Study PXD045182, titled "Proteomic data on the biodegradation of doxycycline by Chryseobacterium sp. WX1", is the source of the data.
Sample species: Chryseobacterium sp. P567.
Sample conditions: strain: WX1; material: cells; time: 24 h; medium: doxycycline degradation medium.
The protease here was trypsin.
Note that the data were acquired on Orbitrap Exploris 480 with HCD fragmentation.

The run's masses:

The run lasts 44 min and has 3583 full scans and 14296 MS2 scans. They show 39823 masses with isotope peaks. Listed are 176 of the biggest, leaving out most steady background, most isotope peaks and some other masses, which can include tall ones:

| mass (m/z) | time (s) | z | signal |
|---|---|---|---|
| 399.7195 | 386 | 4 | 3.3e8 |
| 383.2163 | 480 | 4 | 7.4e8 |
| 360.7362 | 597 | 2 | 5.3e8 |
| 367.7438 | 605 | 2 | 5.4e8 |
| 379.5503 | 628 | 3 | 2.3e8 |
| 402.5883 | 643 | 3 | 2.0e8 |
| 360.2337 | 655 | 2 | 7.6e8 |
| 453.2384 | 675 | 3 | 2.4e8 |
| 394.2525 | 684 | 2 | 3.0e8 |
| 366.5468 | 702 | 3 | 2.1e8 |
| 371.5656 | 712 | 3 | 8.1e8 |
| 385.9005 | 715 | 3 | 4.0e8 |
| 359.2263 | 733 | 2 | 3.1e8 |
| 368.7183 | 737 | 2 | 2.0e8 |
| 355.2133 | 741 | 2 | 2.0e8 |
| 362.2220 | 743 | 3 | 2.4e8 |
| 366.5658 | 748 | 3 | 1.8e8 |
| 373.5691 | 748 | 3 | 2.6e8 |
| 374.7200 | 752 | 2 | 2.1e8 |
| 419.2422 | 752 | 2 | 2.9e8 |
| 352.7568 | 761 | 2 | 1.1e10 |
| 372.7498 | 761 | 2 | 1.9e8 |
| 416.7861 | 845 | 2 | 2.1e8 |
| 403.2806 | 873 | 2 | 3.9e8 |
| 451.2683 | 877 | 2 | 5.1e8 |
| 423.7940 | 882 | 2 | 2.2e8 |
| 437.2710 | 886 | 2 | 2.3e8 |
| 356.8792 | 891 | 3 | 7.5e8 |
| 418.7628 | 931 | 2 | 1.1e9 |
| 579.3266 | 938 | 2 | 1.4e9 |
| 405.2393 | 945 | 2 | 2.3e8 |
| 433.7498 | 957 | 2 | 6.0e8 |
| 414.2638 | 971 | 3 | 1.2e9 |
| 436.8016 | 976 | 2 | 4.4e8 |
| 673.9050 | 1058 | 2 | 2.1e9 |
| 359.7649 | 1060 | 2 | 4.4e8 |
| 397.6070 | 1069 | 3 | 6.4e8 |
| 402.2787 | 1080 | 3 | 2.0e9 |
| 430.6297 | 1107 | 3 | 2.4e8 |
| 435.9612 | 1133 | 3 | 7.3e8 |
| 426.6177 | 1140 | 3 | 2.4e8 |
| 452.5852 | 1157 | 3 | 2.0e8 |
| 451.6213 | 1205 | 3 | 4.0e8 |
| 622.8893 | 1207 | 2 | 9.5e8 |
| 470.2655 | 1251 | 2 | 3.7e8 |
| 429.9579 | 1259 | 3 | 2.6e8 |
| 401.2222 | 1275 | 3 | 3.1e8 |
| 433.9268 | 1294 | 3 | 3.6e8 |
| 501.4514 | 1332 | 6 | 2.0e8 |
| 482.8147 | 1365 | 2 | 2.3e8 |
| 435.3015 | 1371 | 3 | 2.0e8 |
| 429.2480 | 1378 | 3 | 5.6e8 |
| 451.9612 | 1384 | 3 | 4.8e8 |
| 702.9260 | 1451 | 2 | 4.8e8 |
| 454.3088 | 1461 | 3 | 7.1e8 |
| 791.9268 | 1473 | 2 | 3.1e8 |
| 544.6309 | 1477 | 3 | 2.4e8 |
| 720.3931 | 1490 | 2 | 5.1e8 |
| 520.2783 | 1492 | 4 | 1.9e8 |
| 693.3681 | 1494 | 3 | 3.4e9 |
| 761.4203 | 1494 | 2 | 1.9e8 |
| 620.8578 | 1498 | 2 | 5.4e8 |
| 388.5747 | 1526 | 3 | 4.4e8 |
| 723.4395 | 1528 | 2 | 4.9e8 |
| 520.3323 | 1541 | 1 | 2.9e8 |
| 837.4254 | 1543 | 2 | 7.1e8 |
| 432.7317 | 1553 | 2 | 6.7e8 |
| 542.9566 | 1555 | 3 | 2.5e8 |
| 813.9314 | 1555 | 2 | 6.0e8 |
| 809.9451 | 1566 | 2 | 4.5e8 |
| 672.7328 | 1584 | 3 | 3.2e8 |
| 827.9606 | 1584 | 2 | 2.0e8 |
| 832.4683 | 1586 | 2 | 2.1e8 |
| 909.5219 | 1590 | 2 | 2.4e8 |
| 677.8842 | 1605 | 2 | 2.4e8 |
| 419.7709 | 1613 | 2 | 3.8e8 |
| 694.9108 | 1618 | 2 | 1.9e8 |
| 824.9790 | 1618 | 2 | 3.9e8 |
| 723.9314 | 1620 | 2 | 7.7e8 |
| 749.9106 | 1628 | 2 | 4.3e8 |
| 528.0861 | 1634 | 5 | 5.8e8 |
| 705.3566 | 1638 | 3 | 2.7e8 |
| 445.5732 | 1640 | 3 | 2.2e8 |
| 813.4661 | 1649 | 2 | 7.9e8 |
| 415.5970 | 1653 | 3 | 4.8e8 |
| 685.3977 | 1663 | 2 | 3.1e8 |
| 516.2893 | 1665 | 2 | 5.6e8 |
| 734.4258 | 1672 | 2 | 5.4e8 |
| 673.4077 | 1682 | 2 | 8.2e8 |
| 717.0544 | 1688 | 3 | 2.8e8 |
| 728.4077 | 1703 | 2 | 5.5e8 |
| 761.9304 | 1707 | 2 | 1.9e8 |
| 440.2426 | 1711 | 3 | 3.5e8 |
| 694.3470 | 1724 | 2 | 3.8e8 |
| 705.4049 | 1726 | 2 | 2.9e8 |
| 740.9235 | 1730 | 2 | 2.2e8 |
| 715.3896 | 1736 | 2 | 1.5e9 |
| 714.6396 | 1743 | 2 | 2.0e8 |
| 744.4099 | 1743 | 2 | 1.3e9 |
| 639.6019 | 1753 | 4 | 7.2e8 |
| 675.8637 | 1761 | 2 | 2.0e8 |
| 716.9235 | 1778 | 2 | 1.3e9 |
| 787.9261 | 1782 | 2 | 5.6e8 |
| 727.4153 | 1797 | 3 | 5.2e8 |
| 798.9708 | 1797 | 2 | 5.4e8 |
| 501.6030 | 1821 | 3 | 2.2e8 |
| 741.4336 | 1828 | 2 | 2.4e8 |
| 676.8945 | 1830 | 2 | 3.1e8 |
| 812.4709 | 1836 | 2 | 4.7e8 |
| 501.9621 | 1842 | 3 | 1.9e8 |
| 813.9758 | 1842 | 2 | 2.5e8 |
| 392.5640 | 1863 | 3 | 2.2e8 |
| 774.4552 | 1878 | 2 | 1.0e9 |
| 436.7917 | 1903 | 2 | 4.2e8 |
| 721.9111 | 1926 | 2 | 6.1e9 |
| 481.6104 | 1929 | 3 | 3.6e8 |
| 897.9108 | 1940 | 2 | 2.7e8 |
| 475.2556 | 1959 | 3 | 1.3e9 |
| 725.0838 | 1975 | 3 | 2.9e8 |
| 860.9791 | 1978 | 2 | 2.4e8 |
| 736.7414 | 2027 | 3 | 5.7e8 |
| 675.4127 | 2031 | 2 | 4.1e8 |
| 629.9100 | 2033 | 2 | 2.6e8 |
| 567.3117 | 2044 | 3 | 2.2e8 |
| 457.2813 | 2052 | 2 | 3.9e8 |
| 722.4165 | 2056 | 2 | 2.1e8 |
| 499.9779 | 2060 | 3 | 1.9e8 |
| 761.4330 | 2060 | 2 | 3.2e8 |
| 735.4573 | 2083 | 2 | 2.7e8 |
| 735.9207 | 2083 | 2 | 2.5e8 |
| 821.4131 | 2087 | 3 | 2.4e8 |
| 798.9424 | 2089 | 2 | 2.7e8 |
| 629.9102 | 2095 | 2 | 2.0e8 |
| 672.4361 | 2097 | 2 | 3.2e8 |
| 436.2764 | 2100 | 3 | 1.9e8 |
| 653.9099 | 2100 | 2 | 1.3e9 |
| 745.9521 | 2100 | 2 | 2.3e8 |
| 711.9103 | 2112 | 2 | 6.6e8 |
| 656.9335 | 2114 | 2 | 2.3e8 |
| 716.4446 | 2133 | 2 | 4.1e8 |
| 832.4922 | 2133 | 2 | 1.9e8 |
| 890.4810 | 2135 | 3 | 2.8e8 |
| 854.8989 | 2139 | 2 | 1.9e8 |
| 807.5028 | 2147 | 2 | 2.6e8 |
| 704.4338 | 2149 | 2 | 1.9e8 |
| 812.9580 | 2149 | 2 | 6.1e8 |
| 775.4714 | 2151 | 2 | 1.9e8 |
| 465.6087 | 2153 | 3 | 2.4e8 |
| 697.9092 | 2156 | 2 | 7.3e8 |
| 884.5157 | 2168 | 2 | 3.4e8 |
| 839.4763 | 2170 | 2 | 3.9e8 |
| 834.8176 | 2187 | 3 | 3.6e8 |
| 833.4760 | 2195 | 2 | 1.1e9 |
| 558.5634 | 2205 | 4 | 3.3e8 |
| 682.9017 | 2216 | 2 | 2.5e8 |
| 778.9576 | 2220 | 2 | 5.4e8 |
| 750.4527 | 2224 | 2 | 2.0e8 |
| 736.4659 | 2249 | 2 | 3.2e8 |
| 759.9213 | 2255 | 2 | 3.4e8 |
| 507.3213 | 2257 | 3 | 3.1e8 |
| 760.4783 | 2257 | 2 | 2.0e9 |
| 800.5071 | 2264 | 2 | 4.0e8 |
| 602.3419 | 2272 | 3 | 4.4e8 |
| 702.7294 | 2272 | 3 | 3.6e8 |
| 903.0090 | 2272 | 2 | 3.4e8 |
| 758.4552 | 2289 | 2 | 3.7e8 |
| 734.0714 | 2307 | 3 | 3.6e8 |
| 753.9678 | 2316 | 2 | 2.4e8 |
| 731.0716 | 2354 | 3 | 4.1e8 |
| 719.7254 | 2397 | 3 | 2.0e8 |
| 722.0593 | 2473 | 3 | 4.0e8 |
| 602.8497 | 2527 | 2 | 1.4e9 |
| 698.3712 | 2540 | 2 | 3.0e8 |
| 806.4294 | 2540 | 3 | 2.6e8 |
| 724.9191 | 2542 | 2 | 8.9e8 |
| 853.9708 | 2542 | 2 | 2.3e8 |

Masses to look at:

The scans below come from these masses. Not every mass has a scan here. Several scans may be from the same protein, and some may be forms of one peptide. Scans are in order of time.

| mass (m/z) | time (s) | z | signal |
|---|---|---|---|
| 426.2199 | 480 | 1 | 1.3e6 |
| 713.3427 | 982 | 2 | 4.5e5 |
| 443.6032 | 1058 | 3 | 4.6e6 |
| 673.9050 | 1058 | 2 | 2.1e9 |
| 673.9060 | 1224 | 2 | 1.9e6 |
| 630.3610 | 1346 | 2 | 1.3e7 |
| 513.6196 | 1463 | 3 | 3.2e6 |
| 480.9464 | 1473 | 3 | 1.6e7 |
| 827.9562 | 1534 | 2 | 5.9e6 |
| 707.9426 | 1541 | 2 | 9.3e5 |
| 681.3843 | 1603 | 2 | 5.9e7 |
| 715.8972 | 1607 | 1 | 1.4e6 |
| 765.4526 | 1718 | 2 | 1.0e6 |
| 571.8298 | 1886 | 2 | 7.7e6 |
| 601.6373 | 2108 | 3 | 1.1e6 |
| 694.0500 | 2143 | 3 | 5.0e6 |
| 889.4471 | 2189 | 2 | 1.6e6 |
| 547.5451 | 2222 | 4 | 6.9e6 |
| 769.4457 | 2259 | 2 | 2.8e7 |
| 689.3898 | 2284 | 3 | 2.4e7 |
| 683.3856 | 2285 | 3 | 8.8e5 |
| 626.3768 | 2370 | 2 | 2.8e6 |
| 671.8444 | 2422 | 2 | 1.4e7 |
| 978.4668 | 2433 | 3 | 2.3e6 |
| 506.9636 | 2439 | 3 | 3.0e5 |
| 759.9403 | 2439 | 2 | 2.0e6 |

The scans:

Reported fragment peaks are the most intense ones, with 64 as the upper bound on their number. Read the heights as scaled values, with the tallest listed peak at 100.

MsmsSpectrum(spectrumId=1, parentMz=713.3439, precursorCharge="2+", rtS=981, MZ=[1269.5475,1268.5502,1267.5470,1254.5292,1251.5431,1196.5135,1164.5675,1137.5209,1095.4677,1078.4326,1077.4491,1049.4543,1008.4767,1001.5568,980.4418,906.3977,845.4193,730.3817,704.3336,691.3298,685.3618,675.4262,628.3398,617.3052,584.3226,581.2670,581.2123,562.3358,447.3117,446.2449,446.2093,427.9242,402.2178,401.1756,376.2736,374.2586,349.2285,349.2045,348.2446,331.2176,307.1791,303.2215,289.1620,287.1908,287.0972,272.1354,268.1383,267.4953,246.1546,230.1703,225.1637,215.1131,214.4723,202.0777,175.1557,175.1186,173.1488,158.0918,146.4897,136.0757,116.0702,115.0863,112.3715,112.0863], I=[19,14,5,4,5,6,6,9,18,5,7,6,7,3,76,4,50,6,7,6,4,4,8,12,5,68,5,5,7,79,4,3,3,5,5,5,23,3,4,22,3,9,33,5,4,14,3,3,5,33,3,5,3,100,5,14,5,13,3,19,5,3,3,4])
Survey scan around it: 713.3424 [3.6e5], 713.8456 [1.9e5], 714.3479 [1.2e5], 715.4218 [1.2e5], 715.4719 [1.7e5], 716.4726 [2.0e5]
Matched peaks: 446.24 = b2 | 980.44 = y9 | 581.27 = y5 | 845.42 = b6 | 289.16 = y3 | 230.17 = intact tag | 331.22 = b1 | 136.08 = imm. Y | 1095.47 = y10 | 272.14 = y3-NH3 | 175.12 = y1 | 158.09 = y1-NH3 | 617.31 = b4 | 303.22 = a1 | 1137.52 = b8 | 1077.45 = y10-H2O | 1008.48 = b7 | 704.33 = p-H2O++ | 1078.43 = y10-NH3 | 401.18 = y4-NH3 | 215.11 = y2-NH3 | 287.10 = internal-N(deam)GN | 906.40 = y8-NH3 | 112.09 = imm. R-NH3
Call: (tmt)-TN(deam)GNIDYEGGR
Confidence: secure
From: SusC/RagA family TonB-linked outer membrane protein (EU348_03050, A0A411DIJ2, Chryseobacterium indologenes)

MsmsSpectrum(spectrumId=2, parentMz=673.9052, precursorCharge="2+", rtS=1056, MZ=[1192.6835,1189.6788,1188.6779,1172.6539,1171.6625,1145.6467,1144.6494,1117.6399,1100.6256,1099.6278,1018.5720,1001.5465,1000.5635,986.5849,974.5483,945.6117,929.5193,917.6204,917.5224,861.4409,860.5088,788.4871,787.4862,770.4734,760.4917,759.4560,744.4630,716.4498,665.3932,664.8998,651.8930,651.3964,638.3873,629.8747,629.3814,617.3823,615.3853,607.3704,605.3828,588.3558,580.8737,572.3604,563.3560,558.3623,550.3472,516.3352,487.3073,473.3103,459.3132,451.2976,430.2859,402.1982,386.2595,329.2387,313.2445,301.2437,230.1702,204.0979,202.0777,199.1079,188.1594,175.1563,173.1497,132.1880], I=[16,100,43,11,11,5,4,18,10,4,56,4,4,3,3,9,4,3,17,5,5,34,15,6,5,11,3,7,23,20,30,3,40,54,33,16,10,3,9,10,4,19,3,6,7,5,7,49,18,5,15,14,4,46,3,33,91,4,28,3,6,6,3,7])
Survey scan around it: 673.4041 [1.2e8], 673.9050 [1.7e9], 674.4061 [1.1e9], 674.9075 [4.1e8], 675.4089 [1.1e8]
Matched peaks: 230.17 = intact tag | 1018.57 = y8 | 473.31 = b5++ | 329.24 = b1 | 301.24 = a1 | 629.38 = b8++ | 665.39 = p-NH3++ | 664.90 = p-H2O++ | 572.36 = b7++ | 459.31 = a3 | 917.52 = y7 | 617.38 = internal-TGTK(tmt) | 430.29 = b2 | 402.20 = y4 | 759.46 = y5 | 588.36 = b4 | 945.61 = b5 | 487.31 = b3 | 516.34 = internal-GTK(tmt) | 860.51 = y6 | 1000.56 = y8-H2O | 1001.55 = y8-NH3 | 204.10 = y2 | 917.62 = a5 | 563.36 = b7-H2O++
Call: (tmt)-VTGTK(tmt)PTNA
Confidence: probable
From: Large ribosomal subunit protein uL11 (rplK, A0A411DI42, Chryseobacterium indologenes)

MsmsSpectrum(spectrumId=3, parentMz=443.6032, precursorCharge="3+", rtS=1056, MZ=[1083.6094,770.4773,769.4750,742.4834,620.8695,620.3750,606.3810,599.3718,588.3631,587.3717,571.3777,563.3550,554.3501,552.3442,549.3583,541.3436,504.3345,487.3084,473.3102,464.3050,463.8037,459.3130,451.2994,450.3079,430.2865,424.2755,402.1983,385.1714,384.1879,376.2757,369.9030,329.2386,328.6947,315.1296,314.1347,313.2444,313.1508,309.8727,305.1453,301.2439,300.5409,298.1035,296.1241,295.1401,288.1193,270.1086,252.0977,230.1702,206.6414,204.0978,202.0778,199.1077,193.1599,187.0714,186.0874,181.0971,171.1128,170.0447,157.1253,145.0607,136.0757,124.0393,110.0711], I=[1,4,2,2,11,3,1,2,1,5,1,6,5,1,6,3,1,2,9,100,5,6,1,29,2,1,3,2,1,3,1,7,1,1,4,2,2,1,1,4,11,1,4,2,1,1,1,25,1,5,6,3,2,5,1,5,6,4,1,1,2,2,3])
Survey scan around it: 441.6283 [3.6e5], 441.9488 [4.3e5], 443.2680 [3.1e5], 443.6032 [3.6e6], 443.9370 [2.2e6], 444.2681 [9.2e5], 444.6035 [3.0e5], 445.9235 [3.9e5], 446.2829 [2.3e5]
Matched peaks: no ion series assigned
Call: none found

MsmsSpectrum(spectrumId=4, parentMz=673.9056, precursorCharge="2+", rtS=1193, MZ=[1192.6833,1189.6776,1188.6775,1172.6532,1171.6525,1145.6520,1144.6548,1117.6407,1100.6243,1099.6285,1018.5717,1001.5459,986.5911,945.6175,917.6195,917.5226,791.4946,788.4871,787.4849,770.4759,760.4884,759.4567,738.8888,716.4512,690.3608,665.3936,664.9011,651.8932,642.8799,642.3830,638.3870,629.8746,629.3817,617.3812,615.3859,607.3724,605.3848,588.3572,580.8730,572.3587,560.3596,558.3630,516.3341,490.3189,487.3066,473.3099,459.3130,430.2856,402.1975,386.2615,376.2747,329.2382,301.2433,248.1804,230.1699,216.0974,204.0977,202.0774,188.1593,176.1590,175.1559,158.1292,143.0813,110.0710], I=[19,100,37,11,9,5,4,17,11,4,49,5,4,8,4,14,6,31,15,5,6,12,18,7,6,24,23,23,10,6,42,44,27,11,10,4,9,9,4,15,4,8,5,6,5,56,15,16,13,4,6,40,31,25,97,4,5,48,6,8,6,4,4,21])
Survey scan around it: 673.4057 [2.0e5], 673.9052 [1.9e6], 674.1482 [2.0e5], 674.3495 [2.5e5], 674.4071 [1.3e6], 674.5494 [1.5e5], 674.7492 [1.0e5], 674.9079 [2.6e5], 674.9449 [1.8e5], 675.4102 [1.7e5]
Same precursor as scan 2, but 2 min later. Recurring here: scan 2's b5++, b7++, b8++, y2, y4, y5, y7 and y8.
Matched peaks: 230.17 = intact tag | 473.31 = b5++ | 1018.57 = y8 | 329.24 = b1 | 301.24 = a1 | 629.38 = b8++ | 665.39 = p-NH3++ | 664.90 = p-H2O++ | 430.29 = b2 | 459.31 = a3 | 572.36 = b7++ | 917.52 = y7 | 402.20 = y4 | 759.46 = y5 | 617.38 = internal-TGTK(tmt) | 588.36 = b4 | 945.62 = b5 | 487.31 = b3 | 204.10 = y2 | 516.33 = internal-GTK(tmt) | 1001.55 = y8-NH3 | 560.36 = a4 | 917.62 = a5
Call: (tmt)-VTGTK(tmt)PTNA
Confidence: probable
From: Large ribosomal subunit protein uL11 (rplK, A0A411DI42, Chryseobacterium indologenes)

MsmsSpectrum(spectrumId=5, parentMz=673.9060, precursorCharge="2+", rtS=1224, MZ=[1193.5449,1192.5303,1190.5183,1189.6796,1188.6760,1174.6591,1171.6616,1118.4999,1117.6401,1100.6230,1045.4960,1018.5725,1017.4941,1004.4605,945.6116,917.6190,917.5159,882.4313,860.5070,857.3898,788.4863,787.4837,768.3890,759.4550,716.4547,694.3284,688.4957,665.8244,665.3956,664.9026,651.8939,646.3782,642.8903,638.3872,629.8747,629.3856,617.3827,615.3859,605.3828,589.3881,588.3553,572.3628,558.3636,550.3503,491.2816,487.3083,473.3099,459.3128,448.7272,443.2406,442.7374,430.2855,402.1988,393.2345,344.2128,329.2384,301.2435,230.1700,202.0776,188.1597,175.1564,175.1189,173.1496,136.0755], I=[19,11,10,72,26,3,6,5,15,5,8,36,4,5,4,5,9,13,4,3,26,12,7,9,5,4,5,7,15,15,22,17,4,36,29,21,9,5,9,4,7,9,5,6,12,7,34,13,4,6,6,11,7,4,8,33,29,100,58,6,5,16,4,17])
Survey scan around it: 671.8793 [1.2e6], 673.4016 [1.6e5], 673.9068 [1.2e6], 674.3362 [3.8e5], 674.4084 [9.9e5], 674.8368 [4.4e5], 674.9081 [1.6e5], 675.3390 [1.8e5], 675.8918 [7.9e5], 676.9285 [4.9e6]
Same precursor as scan 4. The peaks in common include scan 4's b4, b5, b5++, b7++, b8++, y4, y5 and y8.
Matched peaks: 230.17 = intact tag | 1018.57 = y8 | 473.31 = b5++ | 329.24 = b1 | 301.24 = a1 | 629.39 = b8++ | 665.40 = p-NH3++ | 664.90 = p-H2O++ | 459.31 = a3 | 430.29 = b2 | 572.36 = b7++ | 759.46 = y5 | 617.38 = internal-TGTK(tmt) | 487.31 = b3 | 588.36 = b4 | 402.20 = y4 | 917.62 = a5 | 860.51 = y6 | 945.61 = b5
Call: (tmt)-VTGTK(tmt)PTNA
Confidence: probable
From: Large ribosomal subunit protein uL11 (rplK, A0A411DI42, Chryseobacterium indologenes)

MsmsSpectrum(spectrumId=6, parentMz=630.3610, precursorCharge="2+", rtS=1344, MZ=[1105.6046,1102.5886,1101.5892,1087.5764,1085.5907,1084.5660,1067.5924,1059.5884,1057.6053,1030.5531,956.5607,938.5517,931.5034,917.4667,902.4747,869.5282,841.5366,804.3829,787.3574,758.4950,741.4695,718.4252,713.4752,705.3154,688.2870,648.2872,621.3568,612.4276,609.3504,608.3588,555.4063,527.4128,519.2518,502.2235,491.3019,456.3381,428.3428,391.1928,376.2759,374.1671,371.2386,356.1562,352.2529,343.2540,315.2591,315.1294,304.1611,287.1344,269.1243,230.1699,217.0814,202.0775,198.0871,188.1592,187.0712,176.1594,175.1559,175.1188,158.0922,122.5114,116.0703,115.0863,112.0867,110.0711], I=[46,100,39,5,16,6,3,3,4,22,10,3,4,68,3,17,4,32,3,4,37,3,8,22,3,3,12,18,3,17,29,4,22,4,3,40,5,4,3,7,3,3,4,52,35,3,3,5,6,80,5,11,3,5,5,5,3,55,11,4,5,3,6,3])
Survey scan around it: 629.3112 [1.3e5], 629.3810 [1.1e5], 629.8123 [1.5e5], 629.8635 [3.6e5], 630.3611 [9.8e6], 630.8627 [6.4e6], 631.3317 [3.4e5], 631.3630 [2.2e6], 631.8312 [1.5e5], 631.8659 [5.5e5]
Matched peaks: 230.17 = intact tag | 917.47 = y8 | 175.12 = y1 | 343.25 = b1 | 456.34 = b2 | 741.47 = b5 | 315.26 = a1 | 804.38 = y7 | 555.41 = b3 | 519.25 = y4 | 705.32 = y6 | 612.43 = b4 | 869.53 = b6 | 621.36 = p-H2O++ | 158.09 = y1-NH3 | 956.56 = b7 | 713.48 = a5 | 374.17 = y3-NH3 | 112.09 = imm. R-NH3 | 187.07 = internal-GE | 287.13 = y2-NH3 | 217.08 = internal-SE | 428.34 = a2 | 841.54 = a6 | 391.19 = y3 | 502.22 = y4-NH3 | 527.41 = a3 | 315.13 = internal-GEQ | 938.55 = b7-H2O | 304.16 = y2 | 688.29 = y6-NH3 | 787.36 = y7-NH3 | 1067.59 = b8-H2O
Call: (tmt)-IIVGEQSER
Confidence: secure
From: UDP-glucose 6-dehydrogenase (EU348_16745, A0A411DQY8, Chryseobacterium indologenes)

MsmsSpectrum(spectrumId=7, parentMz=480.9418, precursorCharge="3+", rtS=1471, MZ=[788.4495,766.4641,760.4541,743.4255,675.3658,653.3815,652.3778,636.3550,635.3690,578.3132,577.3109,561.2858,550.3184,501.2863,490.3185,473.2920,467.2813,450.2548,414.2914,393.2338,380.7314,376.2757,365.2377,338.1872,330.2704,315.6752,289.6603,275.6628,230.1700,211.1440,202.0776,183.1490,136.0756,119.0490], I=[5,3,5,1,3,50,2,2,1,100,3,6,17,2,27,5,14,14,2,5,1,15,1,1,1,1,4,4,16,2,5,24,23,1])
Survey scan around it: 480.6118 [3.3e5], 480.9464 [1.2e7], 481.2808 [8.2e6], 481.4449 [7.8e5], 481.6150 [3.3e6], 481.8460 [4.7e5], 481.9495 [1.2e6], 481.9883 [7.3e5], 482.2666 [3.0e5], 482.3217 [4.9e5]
Matched peaks: 578.31 = b3 | 653.38 = y3 | 490.32 = y2 | 183.15 = internal-PI-CO | 136.08 = imm. Y | 550.32 = a3 | 230.17 = intact tag | 376.28 = y1 | 450.25 = b2 | 561.29 = b3-NH3 | 788.45 = b5 | 393.23 = b1 | 473.29 = y2-NH3 | 760.45 = a5 | 766.46 = y4 | 675.37 = b4 | 636.36 = y3-NH3 | 211.14 = internal-PI | 365.24 = a1 | 635.37 = y3-H2O
Call: (tmt)-YGQPIYNK(tmt)
Confidence: probable
From: SusC/RagA family TonB-linked outer membrane protein (EU348_03050, A0A411DIJ2, Chryseobacterium indologenes)

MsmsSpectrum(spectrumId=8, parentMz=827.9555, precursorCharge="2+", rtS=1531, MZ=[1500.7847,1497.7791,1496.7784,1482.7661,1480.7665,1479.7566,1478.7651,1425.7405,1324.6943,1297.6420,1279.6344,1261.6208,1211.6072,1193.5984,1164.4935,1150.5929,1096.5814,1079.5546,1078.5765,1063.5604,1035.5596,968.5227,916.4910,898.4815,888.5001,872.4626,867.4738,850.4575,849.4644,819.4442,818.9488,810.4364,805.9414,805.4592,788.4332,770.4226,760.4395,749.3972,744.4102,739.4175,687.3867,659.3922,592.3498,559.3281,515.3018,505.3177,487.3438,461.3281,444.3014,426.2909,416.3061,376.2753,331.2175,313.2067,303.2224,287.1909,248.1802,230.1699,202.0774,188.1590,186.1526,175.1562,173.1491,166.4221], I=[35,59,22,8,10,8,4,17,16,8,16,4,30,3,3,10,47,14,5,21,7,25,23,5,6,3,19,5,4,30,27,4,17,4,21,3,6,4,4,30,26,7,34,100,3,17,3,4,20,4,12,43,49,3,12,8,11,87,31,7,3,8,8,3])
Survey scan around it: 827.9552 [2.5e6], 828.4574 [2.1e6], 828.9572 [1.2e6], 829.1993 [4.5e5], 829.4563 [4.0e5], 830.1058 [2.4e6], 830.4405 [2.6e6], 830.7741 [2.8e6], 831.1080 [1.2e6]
Matched peaks: 559.33 = b3 | 230.17 = intact tag | 331.22 = b1 | 1096.58 = y7 | 376.28 = y1 | 592.35 = y3 | 739.42 = y4 | 1211.61 = y8 | 819.44 = p-NH3++ | 818.95 = p-H2O++ | 687.39 = b4 | 968.52 = y6 | 916.49 = b6 | 1063.56 = b7 | 788.43 = b5 | 444.30 = b2 | 867.47 = y5 | 505.32 = y2 | 1279.63 = b9 | 1324.69 = y9 | 1079.55 = y7-NH3 | 303.22 = a1 | 416.31 = a2 | 1150.59 = b8 | 659.39 = a4 | 1035.56 = a7 | 888.50 = a6 | 760.44 = a5 | 850.46 = y5-NH3 | 1078.58 = y7-H2O | 898.48 = b6-H2O | 426.29 = b2-H2O | 1261.62 = b9-H2O | 849.46 = y5-H2O | 770.42 = b5-H2O | 1193.60 = y8-H2O
Call: (tmt)-TIDQTQFSEK(tmt)
Confidence: secure
From: Uncharacterized protein (EU348_05670, A0A411DK11, Chryseobacterium indologenes)

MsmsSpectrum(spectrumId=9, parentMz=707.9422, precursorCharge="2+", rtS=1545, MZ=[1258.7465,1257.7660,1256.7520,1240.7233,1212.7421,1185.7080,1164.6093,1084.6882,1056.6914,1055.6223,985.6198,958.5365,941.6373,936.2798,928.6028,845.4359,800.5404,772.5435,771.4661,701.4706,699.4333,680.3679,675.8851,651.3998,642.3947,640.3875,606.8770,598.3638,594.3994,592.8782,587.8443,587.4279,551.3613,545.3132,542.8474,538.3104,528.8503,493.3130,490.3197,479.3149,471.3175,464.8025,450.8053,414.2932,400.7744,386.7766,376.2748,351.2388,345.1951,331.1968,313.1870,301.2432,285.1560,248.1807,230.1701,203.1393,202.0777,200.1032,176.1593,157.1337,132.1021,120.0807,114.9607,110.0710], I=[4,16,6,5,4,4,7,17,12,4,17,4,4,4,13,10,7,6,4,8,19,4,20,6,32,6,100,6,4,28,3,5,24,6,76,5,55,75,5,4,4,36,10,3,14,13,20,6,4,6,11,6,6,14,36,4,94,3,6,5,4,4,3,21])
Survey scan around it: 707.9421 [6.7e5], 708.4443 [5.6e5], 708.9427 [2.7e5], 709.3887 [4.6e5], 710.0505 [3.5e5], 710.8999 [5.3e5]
Matched peaks: 606.88 = b7++ | 542.85 = b6++ | 493.31 = b5++ | 230.17 = intact tag | 464.80 = b4++ | 642.39 = b8++ | 699.43 = p-NH3++ | 1084.69 = b6 | 985.62 = b5 | 928.60 = b4 | 1056.69 = a6 | 313.19 = y3-H2O | 701.47 = b2 | 800.54 = b3 | 598.36 = b7-NH3++ | 331.20 = y3 | 285.16 = internal-VQG | 772.54 = a3 | 587.43 = b1 | 1212.74 = b7 | 203.14 = y2 | 132.10 = y1 | 200.10 = internal-QA
Call: (tmt)-K(tmt)NVQGVQAL
Confidence: secure
From: DEAD/DEAH box helicase (EU348_08635, A0A411DLK8, Chryseobacterium indologenes)

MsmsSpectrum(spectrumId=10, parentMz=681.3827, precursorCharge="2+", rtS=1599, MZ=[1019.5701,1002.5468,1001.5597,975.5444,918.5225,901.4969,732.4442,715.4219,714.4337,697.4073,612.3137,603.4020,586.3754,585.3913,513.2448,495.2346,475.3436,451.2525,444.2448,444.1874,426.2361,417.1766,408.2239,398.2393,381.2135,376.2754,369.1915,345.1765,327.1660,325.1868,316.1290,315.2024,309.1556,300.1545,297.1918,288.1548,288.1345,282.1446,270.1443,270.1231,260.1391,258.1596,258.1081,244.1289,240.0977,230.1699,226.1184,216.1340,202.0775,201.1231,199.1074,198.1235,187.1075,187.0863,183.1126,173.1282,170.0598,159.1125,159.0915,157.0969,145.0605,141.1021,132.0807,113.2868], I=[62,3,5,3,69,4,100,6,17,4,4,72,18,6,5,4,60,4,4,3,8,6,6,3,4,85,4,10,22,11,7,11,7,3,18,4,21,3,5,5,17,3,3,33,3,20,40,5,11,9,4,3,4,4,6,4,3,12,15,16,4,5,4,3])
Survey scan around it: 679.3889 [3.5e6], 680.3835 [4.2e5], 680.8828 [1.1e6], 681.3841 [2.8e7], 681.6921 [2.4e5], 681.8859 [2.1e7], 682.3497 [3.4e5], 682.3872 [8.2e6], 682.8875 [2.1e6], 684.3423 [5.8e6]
Matched peaks: 732.44 = y4 | 376.28 = y1 | 603.40 = y3 | 918.52 = y5 | 1019.57 = y6 | 475.34 = y2 | 226.12 = b3-H2O | 244.13 = b3 | 288.13 = internal-TW | 230.17 = intact tag | 586.38 = y3-NH3 | 714.43 = y4-H2O | 260.14 = internal-TW-CO | 157.10 = b2 | 159.09 = imm. W | 159.11 = internal-SV-CO | 325.19 = b4-H2O | 345.18 = internal-GSVT | 201.12 = internal-VT | 426.24 = b5-H2O | 316.13 = internal-WE | 585.39 = y3-H2O | 183.11 = internal-VT-H2O | 715.42 = y4-NH3 | 417.18 = internal-TWE | 216.13 = a3 | 270.12 = internal-TW-H2O | 270.14 = internal-SVT-H2O | 1001.56 = y6-H2O | 187.11 = internal-SV | 173.13 = internal-VT-CO | 901.50 = y5-NH3 | 451.25 = y5-NH3++ | 145.06 = internal-GS | 444.24 = b5 | 288.15 = internal-SVT | 612.31 = b6-H2O | 444.19 = internal-WEQ | 1002.55 = y6-NH3 | 258.11 = internal-EQ | 240.10 = internal-EQ-H2O
Call: VGSVTWEQVK(tmt)
Confidence: secure
From: Large ribosomal subunit protein uL11 (rplK, A0A411DI42, Chryseobacterium indologenes)

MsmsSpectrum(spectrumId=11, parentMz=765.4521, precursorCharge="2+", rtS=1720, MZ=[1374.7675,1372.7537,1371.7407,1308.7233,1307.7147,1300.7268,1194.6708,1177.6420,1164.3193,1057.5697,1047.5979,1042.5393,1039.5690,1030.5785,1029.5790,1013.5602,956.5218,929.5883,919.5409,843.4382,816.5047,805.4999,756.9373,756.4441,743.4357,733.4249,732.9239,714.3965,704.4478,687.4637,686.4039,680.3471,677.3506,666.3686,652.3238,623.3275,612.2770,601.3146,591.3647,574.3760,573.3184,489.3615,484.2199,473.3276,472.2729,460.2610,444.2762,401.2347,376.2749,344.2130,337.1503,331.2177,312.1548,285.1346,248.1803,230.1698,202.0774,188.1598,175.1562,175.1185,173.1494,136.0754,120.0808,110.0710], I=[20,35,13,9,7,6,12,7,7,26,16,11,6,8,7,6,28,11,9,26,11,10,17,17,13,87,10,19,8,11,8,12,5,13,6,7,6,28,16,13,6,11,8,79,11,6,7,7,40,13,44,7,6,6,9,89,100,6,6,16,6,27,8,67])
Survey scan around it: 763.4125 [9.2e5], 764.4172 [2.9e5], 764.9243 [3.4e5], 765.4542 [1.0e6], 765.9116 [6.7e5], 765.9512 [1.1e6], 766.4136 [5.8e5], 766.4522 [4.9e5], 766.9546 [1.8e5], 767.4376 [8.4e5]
Matched peaks: 230.17 = intact tag | 473.33 = y2 | 376.27 = y1 | 956.52 = b7 | 601.31 = b4 | 1057.57 = b8 | 843.44 = b6 | 714.40 = b5 | 756.94 = p-NH3++ | 756.44 = p-H2O++ | 574.38 = y3 | 344.21 = b1 | 472.27 = b3 | 687.46 = y4 | 816.50 = y5 | 929.59 = y6 | 686.40 = a5 | 1030.58 = a8 M+1 | 1029.58 = a8 | 444.28 = a3 | 401.23 = b2 | 1039.57 = b8-H2O | 573.32 = a4
Call: (tmt)-NGAEIELTPK(tmt)
Confidence: secure
From: Response regulator transcription factor (EU348_17895, A0A411DRH5, Chryseobacterium indologenes)

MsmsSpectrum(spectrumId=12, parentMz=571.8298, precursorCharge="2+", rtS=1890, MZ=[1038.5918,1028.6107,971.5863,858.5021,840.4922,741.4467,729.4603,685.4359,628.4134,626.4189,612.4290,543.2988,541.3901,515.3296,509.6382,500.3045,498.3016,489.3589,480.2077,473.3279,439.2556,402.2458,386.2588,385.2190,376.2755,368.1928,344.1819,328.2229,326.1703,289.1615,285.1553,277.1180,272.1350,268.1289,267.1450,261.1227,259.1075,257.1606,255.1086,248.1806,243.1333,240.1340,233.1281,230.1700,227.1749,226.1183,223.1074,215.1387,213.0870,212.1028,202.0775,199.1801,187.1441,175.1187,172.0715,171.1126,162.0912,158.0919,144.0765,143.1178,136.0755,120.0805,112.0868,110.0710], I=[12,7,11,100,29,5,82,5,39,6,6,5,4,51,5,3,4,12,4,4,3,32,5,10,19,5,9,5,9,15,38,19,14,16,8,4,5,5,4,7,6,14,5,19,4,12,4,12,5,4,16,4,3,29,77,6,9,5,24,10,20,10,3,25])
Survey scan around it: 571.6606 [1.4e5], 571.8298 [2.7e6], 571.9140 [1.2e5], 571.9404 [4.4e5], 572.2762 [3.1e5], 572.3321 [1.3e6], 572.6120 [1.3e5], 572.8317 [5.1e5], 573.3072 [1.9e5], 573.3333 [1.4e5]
Matched peaks: 858.50 = y7 | 729.46 = y6 | 172.07 = b2 | 515.33 = y4 | 628.41 = y5 | 285.16 = b3 | 402.25 = y3 | 175.12 = y1 | 840.49 = y7-H2O | 144.08 = a2 | 268.13 = b3-NH3 | 289.16 = y2 | 272.14 = y2-NH3 | 215.14 = internal-TL | 971.59 = y8 | 143.12 = internal-GL-CO | 385.22 = y3-NH3 | 344.18 = internal-LET | 326.17 = internal-LET-H2O | 267.15 = b3-H2O | 1028.61 = y9 | 171.11 = internal-GL | 243.13 = internal-LE | 328.22 = internal-TLI | 158.09 = y1-NH3 | 257.16 = a3 | 199.18 = internal-LI-CO | 498.30 = y4-NH3 | 227.17 = internal-LI | 187.14 = internal-TL-CO | 112.09 = imm. R-NH3
Call: NGLETLIINR
Confidence: secure
From: SusC/RagA family TonB-linked outer membrane protein (EU348_03050, A0A411DIJ2, Chryseobacterium indologenes)

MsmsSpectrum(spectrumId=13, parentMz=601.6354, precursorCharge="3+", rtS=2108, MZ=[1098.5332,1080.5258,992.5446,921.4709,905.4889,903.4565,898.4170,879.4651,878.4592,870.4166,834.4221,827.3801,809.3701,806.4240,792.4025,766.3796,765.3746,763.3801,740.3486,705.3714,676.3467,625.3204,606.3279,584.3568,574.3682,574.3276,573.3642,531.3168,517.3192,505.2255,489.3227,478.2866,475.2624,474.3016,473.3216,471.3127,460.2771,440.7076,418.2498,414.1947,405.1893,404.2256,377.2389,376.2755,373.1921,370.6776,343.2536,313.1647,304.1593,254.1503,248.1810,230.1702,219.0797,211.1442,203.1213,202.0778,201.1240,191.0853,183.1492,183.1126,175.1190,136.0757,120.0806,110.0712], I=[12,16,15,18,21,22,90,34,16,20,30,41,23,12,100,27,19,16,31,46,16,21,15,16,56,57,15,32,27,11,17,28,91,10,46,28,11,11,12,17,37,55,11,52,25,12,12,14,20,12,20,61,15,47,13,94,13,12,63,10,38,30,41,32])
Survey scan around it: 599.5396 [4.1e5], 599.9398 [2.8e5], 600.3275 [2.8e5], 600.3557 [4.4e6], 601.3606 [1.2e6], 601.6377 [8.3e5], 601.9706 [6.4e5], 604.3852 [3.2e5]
Matched peaks: 792.40 = y8 | 475.26 = y5 | 898.42 = b6 | 230.17 = intact tag | 574.33 = y6 | 404.23 = y4 | 705.37 = y7 | 827.38 = b5 | 120.08 = imm. F | 175.12 = y1 | 740.35 = b4 | 834.42 = b6-CH4SO | 478.29 = b2 | 809.37 = b5-H2O | 625.32 = b3 | 905.49 = y9 | 763.38 = b5-CH4SO | 676.35 = b4-CH4SO | 1080.53 = b8-H2O | 1098.53 = b8 | 377.24 = b1 | 460.28 = b2-H2O
Call: (tmt)-FTM(ox)DSALSMVAGTAR
Confidence: secure
From: Large ribosomal subunit protein uL11 (rplK, A0A411DI42, Chryseobacterium indologenes)

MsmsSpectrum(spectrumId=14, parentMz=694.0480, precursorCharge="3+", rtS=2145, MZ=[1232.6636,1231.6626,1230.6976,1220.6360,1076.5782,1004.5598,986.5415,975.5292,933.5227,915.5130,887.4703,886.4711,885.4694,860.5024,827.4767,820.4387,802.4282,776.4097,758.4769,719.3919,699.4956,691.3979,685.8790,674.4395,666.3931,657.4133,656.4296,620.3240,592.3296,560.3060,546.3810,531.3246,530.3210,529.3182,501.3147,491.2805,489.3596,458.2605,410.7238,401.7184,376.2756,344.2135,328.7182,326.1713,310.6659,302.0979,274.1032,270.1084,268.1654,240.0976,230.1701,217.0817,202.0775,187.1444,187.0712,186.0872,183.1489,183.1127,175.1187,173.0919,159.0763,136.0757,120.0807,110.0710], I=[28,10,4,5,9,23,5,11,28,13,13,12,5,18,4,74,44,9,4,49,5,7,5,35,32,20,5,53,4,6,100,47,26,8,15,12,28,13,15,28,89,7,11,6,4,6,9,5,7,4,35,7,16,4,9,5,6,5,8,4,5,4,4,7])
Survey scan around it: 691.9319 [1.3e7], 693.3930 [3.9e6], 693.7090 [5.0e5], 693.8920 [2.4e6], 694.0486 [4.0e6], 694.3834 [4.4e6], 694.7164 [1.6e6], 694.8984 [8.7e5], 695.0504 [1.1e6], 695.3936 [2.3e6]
Matched peaks: 546.38 = y3 | 376.28 = y1 | 820.44 = b5 | 620.32 = b3 | 719.39 = b4 | 802.43 = b5-H2O | 674.44 = y4 | 230.17 = intact tag | 489.36 = y2 | 933.52 = b6 | 1004.56 = b7 | 657.41 = y4-NH3 | 860.50 = y6 | 915.51 = b6-H2O | 491.28 = b2 | 975.53 = y7 | 1076.58 = y8 | 187.07 = internal-GE | 274.10 = internal-TDG | 344.21 = b1 | 691.40 = a4 | 217.08 = internal-TD | 302.10 = internal-DGE | 986.54 = b7-H2O | 186.09 = internal-QG | 656.43 = y4-H2O | 159.08 = internal-GE-CO | 1220.64 = b9 | 120.08 = imm. F | 173.09 = internal-AT | 592.33 = a3
Call: (tmt)-NFEVTLATDGEQGLK(tmt)
Confidence: secure
From: DNA-binding response regulator (AOB46_08200, A0A0N0ZXA0, Chryseobacterium indologenes)

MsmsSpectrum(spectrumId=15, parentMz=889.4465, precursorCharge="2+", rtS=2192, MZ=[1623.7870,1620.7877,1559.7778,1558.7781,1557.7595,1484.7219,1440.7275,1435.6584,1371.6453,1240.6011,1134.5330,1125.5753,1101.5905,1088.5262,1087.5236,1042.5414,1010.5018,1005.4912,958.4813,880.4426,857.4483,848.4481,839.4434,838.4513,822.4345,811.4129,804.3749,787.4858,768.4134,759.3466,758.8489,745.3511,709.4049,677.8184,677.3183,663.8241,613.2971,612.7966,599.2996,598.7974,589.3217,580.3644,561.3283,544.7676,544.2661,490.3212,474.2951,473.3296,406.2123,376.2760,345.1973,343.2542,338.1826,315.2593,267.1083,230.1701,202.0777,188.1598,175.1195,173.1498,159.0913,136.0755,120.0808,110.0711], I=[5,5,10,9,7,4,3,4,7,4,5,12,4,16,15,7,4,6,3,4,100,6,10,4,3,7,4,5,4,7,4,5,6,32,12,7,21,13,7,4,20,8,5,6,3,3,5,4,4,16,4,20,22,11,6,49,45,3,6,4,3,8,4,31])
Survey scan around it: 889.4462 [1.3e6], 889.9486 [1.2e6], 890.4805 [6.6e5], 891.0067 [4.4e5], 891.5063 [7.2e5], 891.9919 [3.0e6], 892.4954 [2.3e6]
Matched peaks: 857.45 = p-CH4SO++ | 230.17 = intact tag | 589.32 = b3 | 343.25 = b1 | 376.28 = y1 | 1125.58 = y8-CH4SO | 315.26 = a1 | 580.36 = y3 | 1371.65 = y10-CH4SO | 1042.54 = y7 | 709.40 = y4 | 1005.49 = b7-CH4SO | 561.33 = a3 | 474.30 = b2 | 1134.53 = b8-CH4SO | 120.08 = imm. F | 880.44 = p-H2O++ | 1240.60 = y9-CH4SO | 838.45 = y5
Call: (tmt)-LMDM(ox)GFEEGFK(tmt)
Confidence: secure
From: SRPBCC domain-containing protein (EU348_17765, A0A411DRB8, Chryseobacterium indologenes)

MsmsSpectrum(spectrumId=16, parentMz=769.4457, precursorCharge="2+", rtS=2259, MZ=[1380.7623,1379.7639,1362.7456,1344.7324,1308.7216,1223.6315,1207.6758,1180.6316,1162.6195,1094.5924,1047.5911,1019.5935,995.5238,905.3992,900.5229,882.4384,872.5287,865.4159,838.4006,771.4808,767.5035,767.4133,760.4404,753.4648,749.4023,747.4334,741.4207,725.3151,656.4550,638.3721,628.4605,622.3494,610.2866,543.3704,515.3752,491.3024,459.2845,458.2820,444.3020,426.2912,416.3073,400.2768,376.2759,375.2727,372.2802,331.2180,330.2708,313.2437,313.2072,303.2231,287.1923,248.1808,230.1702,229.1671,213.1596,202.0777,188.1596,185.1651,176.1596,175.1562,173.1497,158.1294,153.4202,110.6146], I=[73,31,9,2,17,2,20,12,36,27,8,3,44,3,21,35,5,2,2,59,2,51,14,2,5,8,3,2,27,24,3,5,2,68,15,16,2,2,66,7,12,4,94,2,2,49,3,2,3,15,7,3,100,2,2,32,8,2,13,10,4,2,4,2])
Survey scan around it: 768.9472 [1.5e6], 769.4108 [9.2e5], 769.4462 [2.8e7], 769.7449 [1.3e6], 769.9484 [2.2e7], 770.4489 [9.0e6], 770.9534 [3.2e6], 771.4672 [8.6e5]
Matched peaks: 230.17 = intact tag | 376.28 = y1 | 543.37 = b3 | 444.30 = b2 | 771.48 = b5 | 767.41 = y4 | 331.22 = b1 | 995.52 = y6 | 1162.62 = b8 | 882.44 = y5 | 1094.59 = y7 | 656.46 = b4 | 638.37 = y3 | 900.52 = b6 | 1207.68 = y8 | 491.30 = y2 | 515.38 = a3 | 303.22 = a1 | 760.44 = p-H2O++ | 416.31 = a2 | 1047.59 = b7 | 426.29 = b2-H2O | 749.40 = y4-H2O | 872.53 = a6 | 628.46 = a4 | 1019.59 = a7 | 185.17 = internal-LV-CO | 865.42 = y5-NH3 | 213.16 = internal-LV | 753.46 = b5-H2O
Call: (tmt)-TLVLDEFDK(tmt)
Confidence: secure
From: DEAD/DEAH box helicase (EU348_08635, A0A411DLK8, Chryseobacterium indologenes)

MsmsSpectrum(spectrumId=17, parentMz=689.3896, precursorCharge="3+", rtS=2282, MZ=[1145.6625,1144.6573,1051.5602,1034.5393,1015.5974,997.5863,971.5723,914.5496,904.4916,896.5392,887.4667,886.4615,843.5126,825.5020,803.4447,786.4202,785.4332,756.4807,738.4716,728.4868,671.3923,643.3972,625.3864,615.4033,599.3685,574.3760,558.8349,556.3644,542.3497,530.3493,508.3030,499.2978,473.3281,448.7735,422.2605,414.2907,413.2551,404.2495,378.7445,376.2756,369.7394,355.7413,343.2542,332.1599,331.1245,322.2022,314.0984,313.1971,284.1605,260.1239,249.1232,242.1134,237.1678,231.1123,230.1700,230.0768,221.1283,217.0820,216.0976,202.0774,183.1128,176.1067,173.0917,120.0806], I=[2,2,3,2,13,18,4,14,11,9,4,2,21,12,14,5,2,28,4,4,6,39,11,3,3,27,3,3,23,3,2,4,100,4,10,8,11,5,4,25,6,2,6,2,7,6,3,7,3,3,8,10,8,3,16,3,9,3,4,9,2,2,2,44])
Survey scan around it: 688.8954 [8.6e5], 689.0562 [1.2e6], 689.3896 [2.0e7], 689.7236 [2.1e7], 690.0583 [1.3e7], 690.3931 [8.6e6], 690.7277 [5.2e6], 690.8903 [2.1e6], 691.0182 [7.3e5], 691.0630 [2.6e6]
Matched peaks: 473.33 = y2 | 120.08 = imm. F | 643.40 = b4 | 756.48 = b5 | 574.38 = y3 | 376.28 = y1 | 542.35 = b3 | 843.51 = b6 | 997.59 = b8-H2O | 230.17 = intact tag | 803.44 = y5 | 914.55 = b7 | 1015.60 = b8 | 825.50 = b6-H2O | 904.49 = y6 | 625.39 = b4-H2O | 242.11 = internal-SAT-H2O | 221.13 = internal-TF-CO | 896.54 = b7-H2O | 414.29 = b2 | 237.17 = y2++ | 249.12 = internal-TF | 331.12 = internal-TND | 343.25 = b1 | 671.39 = y4-H2O | 786.42 = y5-NH3 | 887.47 = y6-NH3 | 728.49 = a5 | 216.10 = internal-TN | 738.47 = b5-H2O | 230.08 = internal-ND | 556.36 = y3-H2O | 231.11 = internal-TF-H2O | 217.08 = internal-DT | 1051.56 = y7 | 615.40 = a4 | 260.12 = internal-SAT | 1034.54 = y7-NH3 | 785.43 = y5-H2O | 1145.66 = b9-H2O M+1 | 1144.66 = b9-H2O | 173.09 = internal-AT
Call: (tmt)-LAQTLSATFTNDTPK(tmt)
Confidence: secure
From: SusC/RagA family TonB-linked outer membrane protein (EU348_03050, A0A411DIJ2, Chryseobacterium indologenes)

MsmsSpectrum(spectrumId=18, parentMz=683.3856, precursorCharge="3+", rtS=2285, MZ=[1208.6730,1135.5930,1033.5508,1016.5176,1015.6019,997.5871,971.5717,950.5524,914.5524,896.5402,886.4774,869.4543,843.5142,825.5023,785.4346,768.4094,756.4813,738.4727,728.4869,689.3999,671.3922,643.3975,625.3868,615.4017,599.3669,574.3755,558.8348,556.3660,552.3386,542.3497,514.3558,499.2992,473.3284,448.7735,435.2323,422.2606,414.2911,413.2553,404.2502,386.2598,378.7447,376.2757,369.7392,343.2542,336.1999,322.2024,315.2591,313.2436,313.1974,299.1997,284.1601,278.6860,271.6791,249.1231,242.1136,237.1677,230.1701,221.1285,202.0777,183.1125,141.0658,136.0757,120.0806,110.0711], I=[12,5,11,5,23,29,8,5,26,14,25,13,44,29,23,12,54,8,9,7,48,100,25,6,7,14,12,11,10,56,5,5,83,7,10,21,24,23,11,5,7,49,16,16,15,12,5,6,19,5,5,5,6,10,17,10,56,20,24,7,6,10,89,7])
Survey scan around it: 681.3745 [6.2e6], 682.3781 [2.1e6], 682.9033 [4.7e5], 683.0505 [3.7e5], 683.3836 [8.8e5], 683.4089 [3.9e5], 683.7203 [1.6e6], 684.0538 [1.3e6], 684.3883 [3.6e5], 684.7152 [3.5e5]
Matched peaks: no ion series assigned
Call: unknown

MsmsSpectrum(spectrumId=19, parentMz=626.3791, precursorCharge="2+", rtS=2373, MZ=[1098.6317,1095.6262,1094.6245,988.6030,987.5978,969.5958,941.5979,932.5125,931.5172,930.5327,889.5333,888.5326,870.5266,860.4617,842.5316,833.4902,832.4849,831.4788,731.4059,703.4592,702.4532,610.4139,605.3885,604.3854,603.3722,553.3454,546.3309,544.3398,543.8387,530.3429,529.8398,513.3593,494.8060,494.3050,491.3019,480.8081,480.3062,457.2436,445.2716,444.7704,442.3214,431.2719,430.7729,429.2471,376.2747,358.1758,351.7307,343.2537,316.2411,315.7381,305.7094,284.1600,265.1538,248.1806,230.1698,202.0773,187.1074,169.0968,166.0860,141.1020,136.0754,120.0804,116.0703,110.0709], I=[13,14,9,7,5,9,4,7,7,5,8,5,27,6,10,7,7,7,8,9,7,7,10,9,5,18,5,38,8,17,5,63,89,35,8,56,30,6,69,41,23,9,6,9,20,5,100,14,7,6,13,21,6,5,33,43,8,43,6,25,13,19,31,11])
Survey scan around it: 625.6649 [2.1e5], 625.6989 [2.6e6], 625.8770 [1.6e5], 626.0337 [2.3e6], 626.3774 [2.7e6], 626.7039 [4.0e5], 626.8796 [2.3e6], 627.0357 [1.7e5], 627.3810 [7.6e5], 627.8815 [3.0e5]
Matched peaks: no ion series assigned
Call: not identified

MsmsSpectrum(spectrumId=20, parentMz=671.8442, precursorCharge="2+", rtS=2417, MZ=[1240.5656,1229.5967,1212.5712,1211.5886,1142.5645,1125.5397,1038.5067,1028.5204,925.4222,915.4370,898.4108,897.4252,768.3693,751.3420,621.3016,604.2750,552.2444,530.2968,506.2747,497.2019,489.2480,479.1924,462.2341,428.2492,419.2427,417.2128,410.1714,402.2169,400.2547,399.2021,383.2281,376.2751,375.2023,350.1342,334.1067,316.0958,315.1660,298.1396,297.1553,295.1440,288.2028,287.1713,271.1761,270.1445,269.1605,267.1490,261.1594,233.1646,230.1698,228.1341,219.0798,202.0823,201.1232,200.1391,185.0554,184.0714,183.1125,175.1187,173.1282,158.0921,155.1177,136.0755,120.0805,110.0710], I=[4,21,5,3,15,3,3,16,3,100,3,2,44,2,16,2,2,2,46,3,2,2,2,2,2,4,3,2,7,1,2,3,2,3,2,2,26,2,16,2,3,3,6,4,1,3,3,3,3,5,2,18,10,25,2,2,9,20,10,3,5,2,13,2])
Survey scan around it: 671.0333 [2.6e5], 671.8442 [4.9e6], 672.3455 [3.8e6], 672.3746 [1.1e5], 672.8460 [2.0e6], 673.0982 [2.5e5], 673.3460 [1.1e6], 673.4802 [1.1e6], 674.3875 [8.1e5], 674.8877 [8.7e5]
Matched peaks: 915.44 = y7 | 506.27 = y4 | 768.37 = y6 | 315.17 = b3 | 200.14 = internal-NI-CO | 1229.60 = y10 | 175.12 = y1 | 202.08 = internal-SN | 1028.52 = y8 | 621.30 = y5 | 297.16 = b3-H2O | 1142.56 = y9 | 120.08 = imm. F | 201.12 = b2 | 173.13 = a2 | 183.11 = b2-H2O | 400.25 = a4 | 271.18 = y2-NH3 | 228.13 = internal-NI | 1212.57 = y10-NH3 | 233.16 = internal-IF-CO | 898.41 = y7-NH3 | 288.20 = y2 | 350.13 = internal-FDS | 1125.54 = y9-NH3 | 267.15 = internal-FF-CO | 287.17 = a3 | 497.20 = internal-FFDS | 158.09 = y1-NH3 | 1211.59 = y10-H2O | 261.16 = internal-IF | 410.17 = internal-FFD | 751.34 = y6-NH3 | 604.28 = y5-NH3 | 419.24 = y3 | 402.22 = y3-NH3 | 295.14 = internal-FF | 897.43 = y7-H2O | 428.25 = b4 | 219.08 = internal-SM | 462.23 = internal-SNIF | 334.11 = internal-DSM | 298.14 = b3-NH3 | 316.10 = internal-DSM-H2O | 184.07 = internal-SN-H2O | 489.25 = y4-NH3 | 375.20 = internal-NIF
Call: ISNIFFDSMLR
Confidence: secure
From: DNA-binding response regulator (AOB46_08200, A0A0N0ZXA0, Chryseobacterium indologenes)

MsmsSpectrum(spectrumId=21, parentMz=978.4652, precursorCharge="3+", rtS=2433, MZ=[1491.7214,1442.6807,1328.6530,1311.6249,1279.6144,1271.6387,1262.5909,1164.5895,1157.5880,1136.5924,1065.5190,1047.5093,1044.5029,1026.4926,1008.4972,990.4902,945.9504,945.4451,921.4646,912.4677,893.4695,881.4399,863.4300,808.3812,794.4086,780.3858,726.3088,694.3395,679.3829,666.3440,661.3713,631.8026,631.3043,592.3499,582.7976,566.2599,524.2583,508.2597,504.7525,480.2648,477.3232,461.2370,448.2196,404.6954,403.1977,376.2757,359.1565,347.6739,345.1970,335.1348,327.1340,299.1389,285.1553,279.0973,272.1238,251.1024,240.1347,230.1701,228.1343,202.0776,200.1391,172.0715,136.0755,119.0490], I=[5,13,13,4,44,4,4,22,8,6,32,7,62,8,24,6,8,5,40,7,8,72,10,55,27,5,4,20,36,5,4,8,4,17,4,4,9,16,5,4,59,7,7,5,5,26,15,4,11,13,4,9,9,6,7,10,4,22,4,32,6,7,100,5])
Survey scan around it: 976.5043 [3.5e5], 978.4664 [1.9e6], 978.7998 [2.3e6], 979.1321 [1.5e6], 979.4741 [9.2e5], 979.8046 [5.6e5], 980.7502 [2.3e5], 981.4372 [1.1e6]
Matched peaks: 136.08 = imm. Y | 881.44 = y6 | 1044.50 = y7 | 477.32 = y2 | 808.38 = b4 | 1279.61 = b9 | 921.46 = b5 | 679.38 = y4 | 1065.52 = b7 | 794.41 = y5 | 376.28 = y1 | 1008.50 = b6 | 230.17 = intact tag | 1164.59 = b8 | 694.34 = b3 | 592.35 = y3 | 508.26 = b2 | 359.16 = internal-SGVD | 1328.65 = y10 | 335.13 = internal-YGN | 1442.68 = b10 | 345.20 = b1 | 251.10 = internal-YS | 863.43 = y6-H2O | 285.16 = internal-GNL | 299.14 = internal-YY-CO | 893.47 = a5 | 1026.49 = y7-H2O | 1157.59 = y8 | 1047.51 = b7-H2O | 172.07 = internal-GN | 272.12 = internal-GVD | 448.22 = internal-YGNL | 279.10 = internal-DY | 200.14 = internal-NL-CO | 1136.59 = a8 | 990.49 = b6-H2O | 666.34 = a3 | 1491.72 = y11 | 780.39 = a4 | 327.13 = internal-YY | 1311.62 = y10-NH3 | 480.26 = a2 | 1271.64 = y9 | 1262.59 = b9-NH3 | 228.13 = internal-NL | 661.37 = y4-H2O
Call: (tmt)-DYWNLSGVDYYGNLYSDSDTK(tmt)
Confidence: secure
From: SusC/RagA family TonB-linked outer membrane protein (EU348_03050, A0A411DIJ2, Chryseobacterium indologenes)

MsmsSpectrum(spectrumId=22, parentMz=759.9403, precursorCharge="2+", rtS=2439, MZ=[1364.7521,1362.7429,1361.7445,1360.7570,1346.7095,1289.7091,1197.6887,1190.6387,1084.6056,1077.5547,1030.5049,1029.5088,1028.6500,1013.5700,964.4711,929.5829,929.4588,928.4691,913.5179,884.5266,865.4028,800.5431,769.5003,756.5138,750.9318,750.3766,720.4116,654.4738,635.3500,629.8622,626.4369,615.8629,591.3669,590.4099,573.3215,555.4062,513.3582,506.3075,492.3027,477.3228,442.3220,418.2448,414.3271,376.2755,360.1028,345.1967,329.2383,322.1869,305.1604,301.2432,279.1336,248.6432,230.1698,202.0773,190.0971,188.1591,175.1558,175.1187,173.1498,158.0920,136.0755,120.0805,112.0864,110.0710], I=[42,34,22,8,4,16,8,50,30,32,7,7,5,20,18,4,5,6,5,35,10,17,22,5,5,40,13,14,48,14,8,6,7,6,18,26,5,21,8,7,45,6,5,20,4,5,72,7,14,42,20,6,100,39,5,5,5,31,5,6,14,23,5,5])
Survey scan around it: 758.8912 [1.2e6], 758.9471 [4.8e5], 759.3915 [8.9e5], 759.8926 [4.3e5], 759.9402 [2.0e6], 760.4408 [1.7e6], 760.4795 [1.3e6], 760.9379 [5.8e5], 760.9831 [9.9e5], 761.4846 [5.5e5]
Matched peaks: 230.17 = intact tag | 329.24 = b1 | 1190.64 = y10 | 635.35 = y5 | 442.32 = b2 | 301.24 = a1 | 750.38 = y6 | 884.53 = b6 | 1077.55 = y9 | 175.12 = y1 | 1084.61 = b8 | 555.41 = b3 | 120.08 = imm. F | 769.50 = b5 | 506.31 = y4 | 1013.57 = b7 | 964.47 = y8 | 654.47 = b4 | 305.16 = y2-NH3 | 865.40 = y7 | 1197.69 = b9 | 322.19 = y2 | 418.24 = y3-NH3 | 158.09 = y1-NH3 | 750.93 = p-H2O++ | 112.09 = imm. R-NH3 | 414.33 = a2 | 360.10 = internal-DDE
Call: (tmt)-VIIVDDEALFR
Confidence: secure
From: Response regulator transcription factor (EU348_02975, A0A411DIT1, Chryseobacterium indologenes)

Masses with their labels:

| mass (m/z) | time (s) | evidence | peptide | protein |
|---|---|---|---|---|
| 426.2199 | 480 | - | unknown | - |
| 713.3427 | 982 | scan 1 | (tmt)-TN(deam)GNIDYEGGR | SusC/RagA family TonB-linked outer membrane protein (A0A411DIJ2) |
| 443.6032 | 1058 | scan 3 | unknown | - |
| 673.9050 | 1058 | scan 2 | (tmt)-VTGTK(tmt)PTNA | rplK |
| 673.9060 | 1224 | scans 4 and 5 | (tmt)-VTGTK(tmt)PTNA | rplK |
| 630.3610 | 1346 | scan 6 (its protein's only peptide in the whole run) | (tmt)-IIVGEQSER | UDP-glucose 6-dehydrogenase (A0A411DQY8) (rests on one peptide) |
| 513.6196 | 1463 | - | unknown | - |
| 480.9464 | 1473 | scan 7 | (tmt)-YGQPIYNK(tmt) | SusC/RagA family TonB-linked outer membrane protein (A0A411DIJ2) |
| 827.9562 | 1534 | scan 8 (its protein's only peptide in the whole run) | (tmt)-TIDQTQFSEK(tmt) | Uncharacterized protein (A0A411DK11) (rests on one peptide) |
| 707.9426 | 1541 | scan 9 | (tmt)-K(tmt)NVQGVQAL | DEAD/DEAH box helicase (A0A411DLK8) |
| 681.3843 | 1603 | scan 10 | VGSVTWEQVK(tmt) | rplK |
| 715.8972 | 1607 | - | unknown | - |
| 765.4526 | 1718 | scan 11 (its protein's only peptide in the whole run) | (tmt)-NGAEIELTPK(tmt) | Response regulator transcription factor (A0A411DRH5) (rests on one peptide) |
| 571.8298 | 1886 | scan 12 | NGLETLIINR | SusC/RagA family TonB-linked outer membrane protein (A0A411DIJ2) |
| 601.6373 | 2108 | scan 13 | (tmt)-FTM(ox)DSALSMVAGTAR | rplK |
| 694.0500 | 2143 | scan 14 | (tmt)-NFEVTLATDGEQGLK(tmt) | DNA-binding response regulator (A0A0N0ZXA0) |
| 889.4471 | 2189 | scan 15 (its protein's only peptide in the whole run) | (tmt)-LMDM(ox)GFEEGFK(tmt) | SRPBCC domain-containing protein (A0A411DRB8) (rests on one peptide) |
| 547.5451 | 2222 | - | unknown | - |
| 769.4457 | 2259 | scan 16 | (tmt)-TLVLDEFDK(tmt) | DEAD/DEAH box helicase (A0A411DLK8) |
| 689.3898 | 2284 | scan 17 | (tmt)-LAQTLSATFTNDTPK(tmt) | SusC/RagA family TonB-linked outer membrane protein (A0A411DIJ2) |
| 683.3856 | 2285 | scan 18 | unknown | - |
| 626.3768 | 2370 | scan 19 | unknown | - |
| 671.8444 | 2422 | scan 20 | ISNIFFDSMLR | DNA-binding response regulator (A0A0N0ZXA0) |
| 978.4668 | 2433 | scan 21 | (tmt)-DYWNLSGVDYYGNLYSDSDTK(tmt) | SusC/RagA family TonB-linked outer membrane protein (A0A411DIJ2) |
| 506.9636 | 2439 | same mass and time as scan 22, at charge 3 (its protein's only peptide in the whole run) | (tmt)-VIIVDDEALFR | Response regulator transcription factor (A0A411DIT1) (rests on one peptide) |
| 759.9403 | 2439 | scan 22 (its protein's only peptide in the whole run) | (tmt)-VIIVDDEALFR | Response regulator transcription factor (A0A411DIT1) (rests on one peptide) |

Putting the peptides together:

- Scans 1, 7, 12, 17 and 21: 5 peptides of SusC/RagA family TonB-linked outer membrane protein (EU348_03050, A0A411DIJ2, Chryseobacterium indologenes). These scans cover residues 276-290, 314-332, 454-463 and 471-491 of its 949 residues.
- Scans 2, 4, 5, 10 and 13: 3 peptides of Large ribosomal subunit protein uL11 (rplK, A0A411DI42, Chryseobacterium indologenes). These scans cover residues 97-106, 119-133 and 139-147 of its 147 residues.
- Scans 9 and 16: 2 peptides of DEAD/DEAH box helicase (EU348_08635, A0A411DLK8, Chryseobacterium indologenes). These scans cover residues 56-64 and 135-143 of its 435 residues.
- Scans 14 and 20: 2 peptides of DNA-binding response regulator (AOB46_08200, A0A0N0ZXA0, Chryseobacterium indologenes). These scans cover residues 26-40 and 134-144 of its 228 residues.